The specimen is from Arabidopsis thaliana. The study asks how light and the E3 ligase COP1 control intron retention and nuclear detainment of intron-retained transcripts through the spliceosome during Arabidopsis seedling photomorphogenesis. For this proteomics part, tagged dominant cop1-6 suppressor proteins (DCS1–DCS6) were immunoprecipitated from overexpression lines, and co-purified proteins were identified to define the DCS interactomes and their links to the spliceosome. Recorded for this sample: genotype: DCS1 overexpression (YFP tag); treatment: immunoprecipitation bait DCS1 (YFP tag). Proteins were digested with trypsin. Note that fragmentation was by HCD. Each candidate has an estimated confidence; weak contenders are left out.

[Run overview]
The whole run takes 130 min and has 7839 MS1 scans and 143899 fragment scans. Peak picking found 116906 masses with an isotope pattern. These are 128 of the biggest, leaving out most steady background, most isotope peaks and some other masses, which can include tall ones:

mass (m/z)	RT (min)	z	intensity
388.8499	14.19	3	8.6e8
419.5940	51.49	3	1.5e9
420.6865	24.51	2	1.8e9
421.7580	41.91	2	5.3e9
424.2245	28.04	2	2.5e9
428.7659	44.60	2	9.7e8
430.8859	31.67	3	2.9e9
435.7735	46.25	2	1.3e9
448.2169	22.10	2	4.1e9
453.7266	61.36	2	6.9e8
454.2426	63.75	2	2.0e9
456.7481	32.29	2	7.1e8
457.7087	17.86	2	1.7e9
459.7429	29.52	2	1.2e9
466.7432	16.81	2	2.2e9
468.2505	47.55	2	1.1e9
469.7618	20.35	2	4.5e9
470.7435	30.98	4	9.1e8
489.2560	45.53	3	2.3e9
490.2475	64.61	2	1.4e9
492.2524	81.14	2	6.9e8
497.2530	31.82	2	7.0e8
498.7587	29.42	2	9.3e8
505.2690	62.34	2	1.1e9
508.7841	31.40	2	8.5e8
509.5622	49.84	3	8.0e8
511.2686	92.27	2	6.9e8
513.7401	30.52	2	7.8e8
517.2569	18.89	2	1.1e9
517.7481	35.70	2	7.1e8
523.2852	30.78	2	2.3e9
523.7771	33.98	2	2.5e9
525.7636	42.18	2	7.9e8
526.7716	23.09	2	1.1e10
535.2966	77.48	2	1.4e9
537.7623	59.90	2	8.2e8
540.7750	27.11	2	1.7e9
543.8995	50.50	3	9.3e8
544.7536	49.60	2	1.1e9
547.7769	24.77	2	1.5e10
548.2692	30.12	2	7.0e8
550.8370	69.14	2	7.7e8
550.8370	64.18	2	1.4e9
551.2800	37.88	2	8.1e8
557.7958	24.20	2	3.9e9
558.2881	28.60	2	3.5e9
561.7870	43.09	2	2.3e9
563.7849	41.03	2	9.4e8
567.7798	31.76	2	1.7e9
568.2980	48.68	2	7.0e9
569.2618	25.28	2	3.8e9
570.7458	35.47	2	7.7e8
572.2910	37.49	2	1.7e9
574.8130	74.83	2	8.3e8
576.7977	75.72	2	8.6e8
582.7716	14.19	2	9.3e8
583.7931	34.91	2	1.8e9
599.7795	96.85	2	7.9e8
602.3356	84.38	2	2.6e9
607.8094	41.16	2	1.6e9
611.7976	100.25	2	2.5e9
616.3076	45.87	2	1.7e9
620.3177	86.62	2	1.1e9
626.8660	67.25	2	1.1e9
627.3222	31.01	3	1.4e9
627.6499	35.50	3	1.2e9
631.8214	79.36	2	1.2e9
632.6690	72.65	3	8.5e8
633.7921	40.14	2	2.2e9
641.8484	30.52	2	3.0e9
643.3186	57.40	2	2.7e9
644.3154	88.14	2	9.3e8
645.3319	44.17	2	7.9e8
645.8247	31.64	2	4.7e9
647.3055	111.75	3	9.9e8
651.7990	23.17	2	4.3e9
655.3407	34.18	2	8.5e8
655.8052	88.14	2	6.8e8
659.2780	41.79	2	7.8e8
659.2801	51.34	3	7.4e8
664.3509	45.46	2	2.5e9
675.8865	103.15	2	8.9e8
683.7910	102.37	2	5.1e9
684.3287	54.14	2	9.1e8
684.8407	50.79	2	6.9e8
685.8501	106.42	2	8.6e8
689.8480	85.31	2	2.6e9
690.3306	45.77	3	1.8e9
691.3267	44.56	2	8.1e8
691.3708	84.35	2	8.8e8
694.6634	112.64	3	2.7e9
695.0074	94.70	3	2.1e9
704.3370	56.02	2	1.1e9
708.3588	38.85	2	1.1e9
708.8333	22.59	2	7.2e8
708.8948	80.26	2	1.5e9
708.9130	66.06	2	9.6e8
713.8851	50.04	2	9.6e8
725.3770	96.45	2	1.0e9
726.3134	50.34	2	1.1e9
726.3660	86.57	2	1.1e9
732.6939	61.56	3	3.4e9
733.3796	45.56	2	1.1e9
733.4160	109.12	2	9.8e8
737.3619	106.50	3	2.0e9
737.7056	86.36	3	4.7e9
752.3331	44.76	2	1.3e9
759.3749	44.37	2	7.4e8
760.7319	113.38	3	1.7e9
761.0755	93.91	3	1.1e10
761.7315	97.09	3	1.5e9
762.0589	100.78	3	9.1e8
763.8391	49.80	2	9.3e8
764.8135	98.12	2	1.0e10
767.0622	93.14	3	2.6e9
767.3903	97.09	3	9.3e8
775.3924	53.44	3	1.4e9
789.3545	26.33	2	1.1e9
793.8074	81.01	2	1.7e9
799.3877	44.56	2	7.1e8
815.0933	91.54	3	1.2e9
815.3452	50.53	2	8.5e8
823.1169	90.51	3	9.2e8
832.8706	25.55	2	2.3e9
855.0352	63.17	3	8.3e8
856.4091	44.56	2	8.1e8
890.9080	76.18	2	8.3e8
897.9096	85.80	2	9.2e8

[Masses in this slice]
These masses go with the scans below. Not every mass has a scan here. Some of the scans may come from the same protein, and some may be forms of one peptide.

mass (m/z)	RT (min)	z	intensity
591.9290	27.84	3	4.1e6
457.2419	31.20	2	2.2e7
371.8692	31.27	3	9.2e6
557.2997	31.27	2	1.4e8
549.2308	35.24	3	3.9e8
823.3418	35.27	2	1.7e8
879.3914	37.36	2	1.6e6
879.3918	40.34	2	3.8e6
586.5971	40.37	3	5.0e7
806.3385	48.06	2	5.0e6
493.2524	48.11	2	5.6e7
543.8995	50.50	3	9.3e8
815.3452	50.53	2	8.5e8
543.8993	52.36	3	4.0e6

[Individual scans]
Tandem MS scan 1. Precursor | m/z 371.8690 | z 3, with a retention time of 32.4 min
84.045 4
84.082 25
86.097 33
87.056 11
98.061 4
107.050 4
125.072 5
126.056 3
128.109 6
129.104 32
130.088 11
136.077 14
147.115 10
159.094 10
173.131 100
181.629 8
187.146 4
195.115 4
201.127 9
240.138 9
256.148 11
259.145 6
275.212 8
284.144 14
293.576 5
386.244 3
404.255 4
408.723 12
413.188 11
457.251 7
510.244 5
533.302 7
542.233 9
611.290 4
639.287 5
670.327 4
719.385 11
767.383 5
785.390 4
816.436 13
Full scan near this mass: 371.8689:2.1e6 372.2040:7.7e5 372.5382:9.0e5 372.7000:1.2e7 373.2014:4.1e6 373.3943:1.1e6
Interpretation: SLPPWEEKK
Estimated confidence: 99%
Protein: Nucleic acid-binding protein (MGN6.19, F4JXC2)
Peak labels: immonium E-H2O (84.045), immonium K-NH3 (84.082), immonium L/I (86.097), y1-H2O (129.104), y1-NH3 (130.088), y1 (147.115), immonium W (159.094), a2 (173.131), int PP (195.115), b2 (201.127), int PW-CO (256.148), y2 (275.212), int PW (284.144), y3-H2O (386.244), y3 (404.255), y6 2+ (408.723), int PWE (413.188), y7 2+ (457.251), int PPWE (510.244), y4 (533.302), int PWEE (542.233), int PPWEE (639.287), int PWEEK (670.327), y5 (719.385), int PPWEEK (767.383), y6 (816.436)

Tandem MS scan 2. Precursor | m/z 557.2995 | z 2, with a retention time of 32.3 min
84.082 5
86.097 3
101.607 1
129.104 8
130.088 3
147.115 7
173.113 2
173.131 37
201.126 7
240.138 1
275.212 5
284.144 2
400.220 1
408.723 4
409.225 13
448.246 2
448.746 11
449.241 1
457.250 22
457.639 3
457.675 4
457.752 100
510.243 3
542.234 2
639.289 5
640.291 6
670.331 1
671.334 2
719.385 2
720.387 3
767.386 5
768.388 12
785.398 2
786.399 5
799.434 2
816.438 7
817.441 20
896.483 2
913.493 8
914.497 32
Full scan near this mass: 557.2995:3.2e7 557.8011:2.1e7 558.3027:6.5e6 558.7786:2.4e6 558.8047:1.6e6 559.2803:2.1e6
Same neutral mass as scan 1, in a different charge state and at about the same time. Shared peaks include scan 1's b2, y1, y2, y5, y6, y6 2+ and y7 2+.
Interpretation: SLPPWEEKK
Estimated confidence: 99%
Protein: Nucleic acid-binding protein (MGN6.19, F4JXC2)
Peak labels: immonium K-NH3 (84.082), immonium L/I (86.097), y1-H2O (129.104), y1-NH3 (130.088), y1 (147.115), a2 (173.131), b2 (201.126), y2 (275.212), y6 2+ (408.723), y7-H2O 2+ (448.246), y7 2+ (457.250), int PPWE (510.243), int PWEE (542.234), int PPWEE (639.289), int PWEEK (670.331), y5 (719.385), int PPWEEK (767.386), y6 (816.438), y7 (913.493)

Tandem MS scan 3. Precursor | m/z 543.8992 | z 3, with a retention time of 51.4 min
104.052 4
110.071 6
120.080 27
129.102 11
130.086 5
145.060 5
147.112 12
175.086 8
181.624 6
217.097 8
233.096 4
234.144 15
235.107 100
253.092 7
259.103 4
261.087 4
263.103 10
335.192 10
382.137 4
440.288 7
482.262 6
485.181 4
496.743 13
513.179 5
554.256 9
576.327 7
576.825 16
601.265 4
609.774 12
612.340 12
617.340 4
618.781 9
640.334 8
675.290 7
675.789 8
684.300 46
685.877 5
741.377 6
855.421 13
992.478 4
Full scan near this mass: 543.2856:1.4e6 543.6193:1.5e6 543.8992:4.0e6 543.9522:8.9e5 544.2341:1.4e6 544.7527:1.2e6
Interpretation: DFMEDHNTGTFTSK
Estimated confidence: 99%
Protein: Nucleic acid-binding protein (MGN6.19, F4JXC2)
Peak labels: immonium M (104.052), immonium H (110.071), immonium F (120.080), y1-H2O (129.102), y1-NH3 (130.086), y1 (147.112), y2 (234.144), a2 (235.107), int DH (253.092), b2 (263.103), y3 (335.192), int EDH (382.137), y4 (482.262), y9 2+ (496.743), int MEDH (513.179), y10 2+ (554.256), y11-H2O 2+ (609.774), y11 2+ (618.781), y6 (640.334), y12-H2O 2+ (675.290), y12-NH3 2+ (675.789), y12 2+ (684.300), y7 (741.377), y8 (855.421), y9 (992.478)

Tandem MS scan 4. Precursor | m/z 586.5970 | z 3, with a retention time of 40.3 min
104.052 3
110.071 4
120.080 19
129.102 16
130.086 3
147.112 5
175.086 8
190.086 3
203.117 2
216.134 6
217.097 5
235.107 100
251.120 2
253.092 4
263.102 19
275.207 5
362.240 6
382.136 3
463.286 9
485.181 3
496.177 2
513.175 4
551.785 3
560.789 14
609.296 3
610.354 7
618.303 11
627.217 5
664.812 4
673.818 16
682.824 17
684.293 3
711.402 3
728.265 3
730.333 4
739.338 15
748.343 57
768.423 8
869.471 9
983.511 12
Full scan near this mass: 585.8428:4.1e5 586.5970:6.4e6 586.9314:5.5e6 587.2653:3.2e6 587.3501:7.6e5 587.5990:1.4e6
Compared with scan 3, this peptide measures about 128.09 Da heavier. Recurring here: that scan's b2 and y1. Moved by the same mass: that scan's y2 to 362.240 (y3 here), y3 to 463.286 (y4 here), y4 to 610.354 (y5 here), y6 to 768.423 (y7 here), y7 to 869.471 (y8 here).
Interpretation: DFMEDHNTGTFTSKK
Estimated confidence: 99%
Protein: Nucleic acid-binding protein (MGN6.19, F4JXC2)
Peak labels: immonium M (104.052), immonium H (110.071), immonium F (120.080), y1-H2O (129.102), y1-NH3 (130.086), y1 (147.112), int SK (216.134), a2 (235.107), int DH (253.092), b2 (263.102), y2 (275.207), y3 (362.240), int EDH (382.136), y4 (463.286), int EDHN (496.177), int MEDH (513.175), y10-H2O 2+ (551.785), y10 2+ (560.789), y11-H2O 2+ (609.296), y5 (610.354), y11 2+ (618.303), y12-H2O 2+ (673.818), y12 2+ (682.824), y6 (711.402), y13-H2O 2+ (739.338), y13 2+ (748.343), y7 (768.423), y8 (869.471), y9 (983.511)

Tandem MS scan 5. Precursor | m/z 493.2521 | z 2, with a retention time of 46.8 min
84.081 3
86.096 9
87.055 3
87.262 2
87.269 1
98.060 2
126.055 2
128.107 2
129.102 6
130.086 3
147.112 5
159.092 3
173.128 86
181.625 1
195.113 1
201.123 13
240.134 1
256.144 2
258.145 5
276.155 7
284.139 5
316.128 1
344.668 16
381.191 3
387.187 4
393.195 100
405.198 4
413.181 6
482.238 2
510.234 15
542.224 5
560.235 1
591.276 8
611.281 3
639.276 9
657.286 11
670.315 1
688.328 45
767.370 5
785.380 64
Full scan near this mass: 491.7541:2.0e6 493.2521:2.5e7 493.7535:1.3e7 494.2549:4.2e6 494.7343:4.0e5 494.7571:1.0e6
Relative to scan 2, the neutral mass is about 128.09 Da lighter. The peaks in common include scan 2's b2 and y1. Shifted by that mass, divided by the ion's charge: that scan's y5 to 591.276 (y4 here), y6 to 688.328 (y5 here), y6 2+ to 344.668 (y5 2+ here), y7 to 785.380 (y6 here), y7 2+ to 393.195 (y6 2+ here).
Interpretation: SLPPWEEK
Estimated confidence: 99%
Protein: Nucleic acid-binding protein (MGN6.19, F4JXC2)
Peak labels: immonium K-NH3 (84.081), immonium L/I (86.096), y1-H2O (129.102), y1-NH3 (130.086), y1 (147.112), immonium W (159.092), a2 (173.128), int PP (195.113), b2 (201.123), int PW-CO (256.144), y2-H2O (258.145), y2 (276.155), int PW (284.139), int WE (316.128), y5 2+ (344.668), int PPW (381.191), y3-H2O (387.187), y6 2+ (393.195), y3 (405.198), int PWE (413.181), int PPWE (510.234), int PWEE (542.224), y4 (591.276), int PPWEE (639.276), y5-H2O (670.315), y5 (688.328), y6-H2O (767.370), y6 (785.380)

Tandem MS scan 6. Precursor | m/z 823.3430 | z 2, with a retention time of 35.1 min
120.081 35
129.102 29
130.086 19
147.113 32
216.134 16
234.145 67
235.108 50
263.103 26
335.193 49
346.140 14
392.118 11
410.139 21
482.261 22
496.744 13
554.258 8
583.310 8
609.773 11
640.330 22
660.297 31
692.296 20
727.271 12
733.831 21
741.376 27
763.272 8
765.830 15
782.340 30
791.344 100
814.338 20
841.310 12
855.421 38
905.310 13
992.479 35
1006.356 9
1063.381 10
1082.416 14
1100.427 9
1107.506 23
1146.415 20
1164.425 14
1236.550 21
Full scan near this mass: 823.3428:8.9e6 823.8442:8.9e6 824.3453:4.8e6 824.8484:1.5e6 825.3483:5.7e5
Compared with scan 3, this peptide measures about 16.00 Da heavier. Recurring here: that scan's y3, y4, y6, y7, y8, y9, y9 2+ and y10 2+. Moved by the same mass, divided by the ion's charge: that scan's y12 2+ to 692.296.
Interpretation: DFM(+15.99)EDHNTGTFTSK
Estimated confidence: 99%
Protein: Nucleic acid-binding protein (MGN6.19, F4JXC2)
Peak labels: immonium F (120.081), y1-H2O (129.102), y1-NH3 (130.086), y1 (147.113), y2-H2O (216.134), y2 (234.145), a2 (235.108), b2 (263.103), y3 (335.193), b3-CH4SO (346.140), b3 (410.139), y4 (482.261), y9 2+ (496.744), y10 2+ (554.258), y5 (583.310), y11-H2O 2+ (609.773), y6 (640.330), y12-CH4SO 2+ (660.297), y12 2+ (692.296), b6-CH4SO (727.271), y13-CH4SO 2+ (733.831), y7 (741.376), y13 2+ (765.830), precursor-CH4SO 2+ (791.344), precursor-H2O 2+ (814.338), b7-CH4SO (841.310), y8 (855.421), b7 (905.310), y9 (992.479), b8 (1006.356), b9 (1063.381), b10-CH4SO (1100.427), y10 (1107.506), b10-H2O (1146.415), b10 (1164.425), y11 (1236.550)

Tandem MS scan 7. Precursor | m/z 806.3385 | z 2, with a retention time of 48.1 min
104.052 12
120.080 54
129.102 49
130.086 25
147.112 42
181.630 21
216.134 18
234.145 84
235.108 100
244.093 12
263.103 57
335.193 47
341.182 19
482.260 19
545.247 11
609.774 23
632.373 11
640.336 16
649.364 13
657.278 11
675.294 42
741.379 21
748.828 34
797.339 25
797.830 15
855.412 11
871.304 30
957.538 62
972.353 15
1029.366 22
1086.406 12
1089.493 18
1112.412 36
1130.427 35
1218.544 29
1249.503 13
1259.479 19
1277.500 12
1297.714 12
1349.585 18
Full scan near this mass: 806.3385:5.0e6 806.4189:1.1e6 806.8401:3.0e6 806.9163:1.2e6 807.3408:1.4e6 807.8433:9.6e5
Against scan 3, this peptide measures about 18.01 Da lighter. Shared peaks include scan 3's b2, y1, y2, y3, y4, y6, y7 and y8. Shifted by that mass, divided by the ion's charge: that scan's y10 2+ to 545.247, y11 2+ to 609.774, y12 2+ to 675.294.
Interpretation: DFMED(-18.01)HNTGTFTSK
Estimated confidence: 85%
Other possibilities: other (15%)
Protein: Nucleic acid-binding protein (MGN6.19, F4JXC2)
Peak labels: immonium M (104.052), immonium F (120.080), y1-H2O (129.102), y1-NH3 (130.086), y1 (147.112), y2-H2O (216.134), y2 (234.145), a2 (235.108), b2 (263.103), y3 (335.193), y4 (482.260), y10 2+ (545.247), y11 2+ (609.774), y6 (640.336), y12 2+ (675.294), y7 (741.379), y13 2+ (748.828), precursor-H2O 2+ (797.339), precursor-NH3 2+ (797.830), y8 (855.412), b7 (871.304), b8 (972.353), b9 (1029.366), y10 (1089.493), b10-H2O (1112.412), b10 (1130.427), y11 (1218.544), a11 (1249.503), b11-H2O (1259.479), b11 (1277.500), y12 (1349.585)

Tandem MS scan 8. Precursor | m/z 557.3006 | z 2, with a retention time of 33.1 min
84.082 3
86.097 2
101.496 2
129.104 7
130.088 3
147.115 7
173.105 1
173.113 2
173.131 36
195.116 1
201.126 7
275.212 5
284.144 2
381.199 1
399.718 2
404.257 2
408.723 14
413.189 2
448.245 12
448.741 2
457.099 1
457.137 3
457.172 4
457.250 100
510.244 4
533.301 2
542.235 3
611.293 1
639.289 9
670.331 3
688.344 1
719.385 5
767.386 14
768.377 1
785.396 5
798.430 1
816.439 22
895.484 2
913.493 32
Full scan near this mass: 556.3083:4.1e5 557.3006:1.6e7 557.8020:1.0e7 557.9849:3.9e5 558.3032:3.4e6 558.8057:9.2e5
The same neutral mass as scan 1, in a different charge state. Recurring here: that scan's y1, y2, y3, y4, y5, y6, y6 2+ and y7 2+.
Interpretation: SLPPWEEKK
Estimated confidence: 99%
Protein: Nucleic acid-binding protein (MGN6.19, F4JXC2)
Peak labels: immonium K-NH3 (84.082), immonium L/I (86.097), y1-H2O (129.104), y1-NH3 (130.088), y1 (147.115), a2 (173.131), int PP (195.116), b2 (201.126), y2 (275.212), int PW (284.144), int PPW (381.199), y6-H2O 2+ (399.718), y3 (404.257), y6 2+ (408.723), int PWE (413.189), y7-H2O 2+ (448.245), y7-NH3 2+ (448.741), y7 2+ (457.250), int PPWE (510.244), y4 (533.301), int PWEE (542.235), int PPWEE (639.289), int PWEEK (670.331), y5 (719.385), int PPWEEK (767.386), y6-H2O (798.430), y6 (816.439), y7-H2O (895.484), y7 (913.493)

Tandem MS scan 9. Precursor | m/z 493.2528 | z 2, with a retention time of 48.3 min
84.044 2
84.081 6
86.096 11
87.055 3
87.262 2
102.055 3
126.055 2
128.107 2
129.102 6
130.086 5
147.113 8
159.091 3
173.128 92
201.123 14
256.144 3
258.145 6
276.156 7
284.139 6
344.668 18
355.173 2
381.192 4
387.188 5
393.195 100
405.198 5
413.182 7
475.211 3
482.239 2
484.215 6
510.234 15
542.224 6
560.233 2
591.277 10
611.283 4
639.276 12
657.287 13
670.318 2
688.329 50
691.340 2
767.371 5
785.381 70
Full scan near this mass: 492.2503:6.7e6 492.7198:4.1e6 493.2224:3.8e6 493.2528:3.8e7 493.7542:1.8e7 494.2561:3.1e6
The same precursor as scan 5, but 2 min later. The peaks in common include scan 5's y1, y2, y3, y4, y5, y5 2+, y6 and y6 2+.
Interpretation: SLPPWEEK
Estimated confidence: 99%
Protein: Nucleic acid-binding protein (MGN6.19, F4JXC2)
Peak labels: immonium E-H2O (84.044), immonium K-NH3 (84.081), immonium L/I (86.096), immonium E (102.055), y1-H2O (129.102), y1-NH3 (130.086), y1 (147.113), immonium W (159.091), a2 (173.128), b2 (201.123), int PW-CO (256.144), y2-H2O (258.145), y2 (276.156), int PW (284.139), y5 2+ (344.668), int PPW (381.192), y3-H2O (387.188), y6 2+ (393.195), y3 (405.198), int PWE (413.182), int PPWE (510.234), int PWEE (542.224), y4 (591.277), int PPWEE (639.276), y5-H2O (670.318), y5 (688.329), y6-H2O (767.371), y6 (785.381)

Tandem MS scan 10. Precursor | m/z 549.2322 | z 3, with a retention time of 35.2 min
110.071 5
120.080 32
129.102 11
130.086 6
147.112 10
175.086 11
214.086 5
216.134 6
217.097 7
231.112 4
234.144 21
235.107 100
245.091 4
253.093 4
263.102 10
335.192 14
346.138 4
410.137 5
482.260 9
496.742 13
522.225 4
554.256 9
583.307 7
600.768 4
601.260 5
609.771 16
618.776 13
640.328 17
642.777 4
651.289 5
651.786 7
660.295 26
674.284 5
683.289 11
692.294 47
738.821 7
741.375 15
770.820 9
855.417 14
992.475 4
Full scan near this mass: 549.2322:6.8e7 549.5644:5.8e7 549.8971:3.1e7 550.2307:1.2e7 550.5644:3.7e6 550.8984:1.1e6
Same neutral mass as scan 6, in a different charge state and at about the same time. Shared peaks include that scan's y5, y6, y7, y8, y9, y9 2+, y10 2+ and y12 2+.
Interpretation: DFM(+15.99)EDHNTGTFTSK
Estimated confidence: 99%
Protein: Nucleic acid-binding protein (MGN6.19, F4JXC2)
Peak labels: immonium H (110.071), immonium F (120.080), y1-H2O (129.102), y1-NH3 (130.086), y1 (147.112), y2-H2O (216.134), y2 (234.144), a2 (235.107), b2-H2O (245.091), int DH (253.093), b2 (263.102), y3 (335.192), b3-CH4SO (346.138), b3 (410.137), y4 (482.260), y9 2+ (496.742), y10 2+ (554.256), y5 (583.307), y11-H2O 2+ (609.771), y11 2+ (618.776), y6 (640.328), y12-CH4SO 2+ (660.295), y12-H2O 2+ (683.289), y12 2+ (692.294), y7 (741.375), y8 (855.417), y9 (992.475)

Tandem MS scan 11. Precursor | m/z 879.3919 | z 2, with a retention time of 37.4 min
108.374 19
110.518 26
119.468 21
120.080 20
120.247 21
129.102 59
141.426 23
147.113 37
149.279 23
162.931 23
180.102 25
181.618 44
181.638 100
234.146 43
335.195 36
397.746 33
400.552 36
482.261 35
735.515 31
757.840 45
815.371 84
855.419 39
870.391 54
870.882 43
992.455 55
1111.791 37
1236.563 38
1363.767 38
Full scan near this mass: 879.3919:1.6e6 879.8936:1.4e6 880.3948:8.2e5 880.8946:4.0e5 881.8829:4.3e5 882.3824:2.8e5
Compared with scan 3, the neutral mass is about 128.09 Da heavier. Recurring here: scan 3's y1, y2, y3, y4 and y8.
Interpretation: KDFMEDHNTGTFTSK
Estimated confidence: 99%
Protein: Nucleic acid-binding protein (MGN6.19, F4JXC2)
Peak labels: immonium F (120.080), y1-H2O (129.102), y1 (147.113), y2 (234.146), y3 (335.195), y4 (482.261), y13 2+ (757.840), y8 (855.419), precursor-H2O 2+ (870.391), precursor-NH3 2+ (870.882), y11 (1236.563)

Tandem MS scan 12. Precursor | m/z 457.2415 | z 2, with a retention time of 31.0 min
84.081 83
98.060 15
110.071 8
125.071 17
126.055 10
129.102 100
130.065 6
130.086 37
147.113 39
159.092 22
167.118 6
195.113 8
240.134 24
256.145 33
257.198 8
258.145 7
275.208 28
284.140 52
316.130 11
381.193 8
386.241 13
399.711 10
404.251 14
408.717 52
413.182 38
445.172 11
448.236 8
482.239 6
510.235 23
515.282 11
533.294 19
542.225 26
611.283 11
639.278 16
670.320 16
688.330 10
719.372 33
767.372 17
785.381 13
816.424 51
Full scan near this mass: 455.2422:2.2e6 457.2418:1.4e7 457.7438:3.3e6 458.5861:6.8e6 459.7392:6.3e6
Relative to scan 2, this peptide measures about 200.12 Da lighter. Shared peaks include that scan's y1, y2, y5, y6 and y6 2+.
Interpretation: PPWEEKK
Estimated confidence: 99%
Protein: Nucleic acid-binding protein (MGN6.19, F4JXC2)
Peak labels: immonium K-NH3 (84.081), y1-H2O (129.102), y1-NH3 (130.086), y1 (147.113), immonium W (159.092), a2 (167.118), b2 (195.113), int PW-CO (256.145), y2-H2O (257.198), y4-H2O 2+ (258.145), y2 (275.208), int PW (284.140), int WE (316.130), b3 (381.193), y3-H2O (386.241), y6-H2O 2+ (399.711), y3 (404.251), y6 2+ (408.717), int PWE (413.182), int WEE (445.172), precursor-H2O 2+ (448.236), a4 (482.239), b4 (510.235), y4-H2O (515.282), y4 (533.294), int PWEE (542.225), a5 (611.283), b5 (639.278), int PWEEK (670.320), y5 (719.372), b6 (767.372), y6 (816.424)

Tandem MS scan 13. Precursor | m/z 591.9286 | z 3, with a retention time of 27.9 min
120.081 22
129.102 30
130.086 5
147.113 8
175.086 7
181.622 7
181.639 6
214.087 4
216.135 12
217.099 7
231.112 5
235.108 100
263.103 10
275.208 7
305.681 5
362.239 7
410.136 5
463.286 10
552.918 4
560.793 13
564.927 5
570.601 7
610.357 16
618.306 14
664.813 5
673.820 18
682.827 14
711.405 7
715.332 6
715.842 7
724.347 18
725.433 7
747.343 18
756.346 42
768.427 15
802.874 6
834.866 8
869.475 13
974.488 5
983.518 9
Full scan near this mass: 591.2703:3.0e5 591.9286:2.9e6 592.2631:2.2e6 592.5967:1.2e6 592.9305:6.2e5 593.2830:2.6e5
Compared with scan 4, this peptide measures about 15.99 Da heavier. Shared peaks include scan 4's y5, y6, y7, y8, y9, y10 2+, y11 2+ and y12 2+. Shifted by that mass, divided by the ion's charge: scan 4's y13 2+ to 756.346.
Interpretation: DFM(+15.99)EDHNTGTFTSKK
Estimated confidence: 99%
Protein: Nucleic acid-binding protein (MGN6.19, F4JXC2)
Peak labels: immonium F (120.081), y1-H2O (129.102), y1-NH3 (130.086), y1 (147.113), y3 2+ (181.622), int SK (216.135), a2 (235.108), b2 (263.103), y2 (275.208), y5 2+ (305.681), y3 (362.239), b3 (410.136), y4 (463.286), y10 2+ (560.793), precursor-CH4SO 3+ (570.601), y5 (610.357), y11 2+ (618.306), y12-H2O 2+ (673.820), y12 2+ (682.827), y6 (711.405), y13-CH4SO 2+ (724.347), y13-H2O 2+ (747.343), y13 2+ (756.346), y7 (768.427), y8 (869.475), y9 (983.518)

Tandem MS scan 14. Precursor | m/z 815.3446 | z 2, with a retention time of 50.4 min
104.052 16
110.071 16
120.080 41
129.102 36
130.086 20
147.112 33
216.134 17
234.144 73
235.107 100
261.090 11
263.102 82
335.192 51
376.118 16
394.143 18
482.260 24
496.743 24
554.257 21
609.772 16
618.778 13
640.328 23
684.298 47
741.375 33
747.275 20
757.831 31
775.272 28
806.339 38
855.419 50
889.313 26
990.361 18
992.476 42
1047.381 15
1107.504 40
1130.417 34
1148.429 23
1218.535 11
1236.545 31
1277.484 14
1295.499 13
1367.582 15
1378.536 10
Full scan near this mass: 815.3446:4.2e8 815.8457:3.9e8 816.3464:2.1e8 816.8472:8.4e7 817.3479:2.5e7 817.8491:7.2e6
The same neutral mass as scan 3, in a different charge state. Shared peaks include that scan's y6, y7, y8, y9, y9 2+, y10 2+, y11 2+ and y12 2+.
Interpretation: DFMEDHNTGTFTSK
Estimated confidence: 99%
Protein: Nucleic acid-binding protein (MGN6.19, F4JXC2)
Peak labels: immonium M (104.052), immonium H (110.071), immonium F (120.080), y1-H2O (129.102), y1-NH3 (130.086), y1 (147.112), y2-H2O (216.134), y2 (234.144), a2 (235.107), int ME (261.090), b2 (263.102), y3 (335.192), int MED (376.118), b3 (394.143), y4 (482.260), y9 2+ (496.743), y10 2+ (554.257), y11-H2O 2+ (609.772), y11 2+ (618.778), y6 (640.328), y12 2+ (684.298), y7 (741.375), a6 (747.275), y13 2+ (757.831), b6 (775.272), precursor-H2O 2+ (806.339), y8 (855.419), b7 (889.313), b8 (990.361), y9 (992.476), b9 (1047.381), y10 (1107.504), b10-H2O (1130.417), b10 (1148.429), y11-H2O (1218.535), y11 (1236.545), b11-H2O (1277.484), b11 (1295.499), y12 (1367.582), b12-H2O (1378.536)

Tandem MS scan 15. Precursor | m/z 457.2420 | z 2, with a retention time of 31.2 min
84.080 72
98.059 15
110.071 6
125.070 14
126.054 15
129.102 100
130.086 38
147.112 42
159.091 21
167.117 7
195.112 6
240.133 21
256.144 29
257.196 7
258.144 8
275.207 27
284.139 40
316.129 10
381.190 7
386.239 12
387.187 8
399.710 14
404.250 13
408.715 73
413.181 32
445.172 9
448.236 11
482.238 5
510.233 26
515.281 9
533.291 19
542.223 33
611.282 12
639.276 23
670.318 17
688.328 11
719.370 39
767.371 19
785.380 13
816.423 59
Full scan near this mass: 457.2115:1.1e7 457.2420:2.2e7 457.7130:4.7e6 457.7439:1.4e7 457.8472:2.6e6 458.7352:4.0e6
The same precursor as scan 12 and at about the same time. Recurring here: that scan's b6, y1, y2, y3, y4, y5, y6 and y6 2+.
Interpretation: PPWEEKK
Estimated confidence: 99%
Protein: Nucleic acid-binding protein (MGN6.19, F4JXC2)
Peak labels: immonium K-NH3 (84.080), y1-H2O (129.102), y1-NH3 (130.086), y1 (147.112), immonium W (159.091), a2 (167.117), b2 (195.112), int PW-CO (256.144), y2-H2O (257.196), y4-H2O 2+ (258.144), y2 (275.207), int PW (284.139), int WE (316.129), b3 (381.190), y3-H2O (386.239), int EEK (387.187), y6-H2O 2+ (399.710), y3 (404.250), y6 2+ (408.715), int PWE (413.181), int WEE (445.172), precursor-H2O 2+ (448.236), a4 (482.238), b4 (510.233), y4-H2O (515.281), y4 (533.291), int PWEE (542.223), a5 (611.282), b5 (639.276), int PWEEK (670.318), y5 (719.370), b6 (767.371), y6 (816.423)

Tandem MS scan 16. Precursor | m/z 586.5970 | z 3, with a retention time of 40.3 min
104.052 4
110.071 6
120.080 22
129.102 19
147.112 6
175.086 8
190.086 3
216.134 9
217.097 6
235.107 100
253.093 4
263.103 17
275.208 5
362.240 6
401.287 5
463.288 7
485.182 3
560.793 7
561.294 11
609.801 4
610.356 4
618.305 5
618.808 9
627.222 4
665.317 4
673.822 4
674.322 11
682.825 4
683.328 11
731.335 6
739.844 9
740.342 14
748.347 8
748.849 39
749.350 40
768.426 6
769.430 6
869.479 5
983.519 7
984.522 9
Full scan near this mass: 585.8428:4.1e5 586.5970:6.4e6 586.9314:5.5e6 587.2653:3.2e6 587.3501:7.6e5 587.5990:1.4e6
Same precursor as scan 4 and at about the same time. The peaks in common include that scan's y5, y7, y8, y9, y10 2+, y11 2+, y12 2+ and y13 2+.
Interpretation: DFMEDHNTGTFTSKK
Estimated confidence: 99%
Protein: Nucleic acid-binding protein (MGN6.19, F4JXC2)
Peak labels: immonium M (104.052), immonium H (110.071), immonium F (120.080), y1-H2O (129.102), y1 (147.112), int SK (216.134), a2 (235.107), int DH (253.093), b2 (263.103), y2 (275.208), y3 (362.240), y4 (463.288), y10 2+ (560.793), y5 (610.356), y11 2+ (618.305), y12-H2O 2+ (673.822), y12 2+ (682.825), y13 2+ (748.347), y7 (768.426), y8 (869.479), y9 (983.519)

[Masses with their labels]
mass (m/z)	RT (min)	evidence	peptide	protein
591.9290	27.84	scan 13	DFM(+15.99)EDHNTGTFTSKK	MGN6.19
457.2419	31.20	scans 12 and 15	PPWEEKK	MGN6.19
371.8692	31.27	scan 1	SLPPWEEKK	MGN6.19
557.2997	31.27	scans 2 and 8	SLPPWEEKK	MGN6.19
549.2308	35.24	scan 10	DFM(+15.99)EDHNTGTFTSK	MGN6.19
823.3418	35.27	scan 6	DFM(+15.99)EDHNTGTFTSK	MGN6.19
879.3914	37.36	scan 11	KDFMEDHNTGTFTSK	MGN6.19
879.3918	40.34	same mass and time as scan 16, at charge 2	DFMEDHNTGTFTSKK	MGN6.19
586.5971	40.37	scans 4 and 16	DFMEDHNTGTFTSKK	MGN6.19
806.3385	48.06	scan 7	DFMED(-18.01)HNTGTFTSK	MGN6.19
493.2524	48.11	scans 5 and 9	SLPPWEEK	MGN6.19
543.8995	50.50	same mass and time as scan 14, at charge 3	DFMEDHNTGTFTSK	MGN6.19
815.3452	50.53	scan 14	DFMEDHNTGTFTSK	MGN6.19
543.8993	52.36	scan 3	DFMEDHNTGTFTSK	MGN6.19

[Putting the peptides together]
- Scans 1, 2, 3, 4, 5, 6, 7, 8, 9, 10, 11, 12, 13, 14, 15 and 16: 6 peptides of Nucleic acid-binding protein (MGN6.19, F4JXC2). These scans cover residues 222-230 and 233-248 of its 351 residues.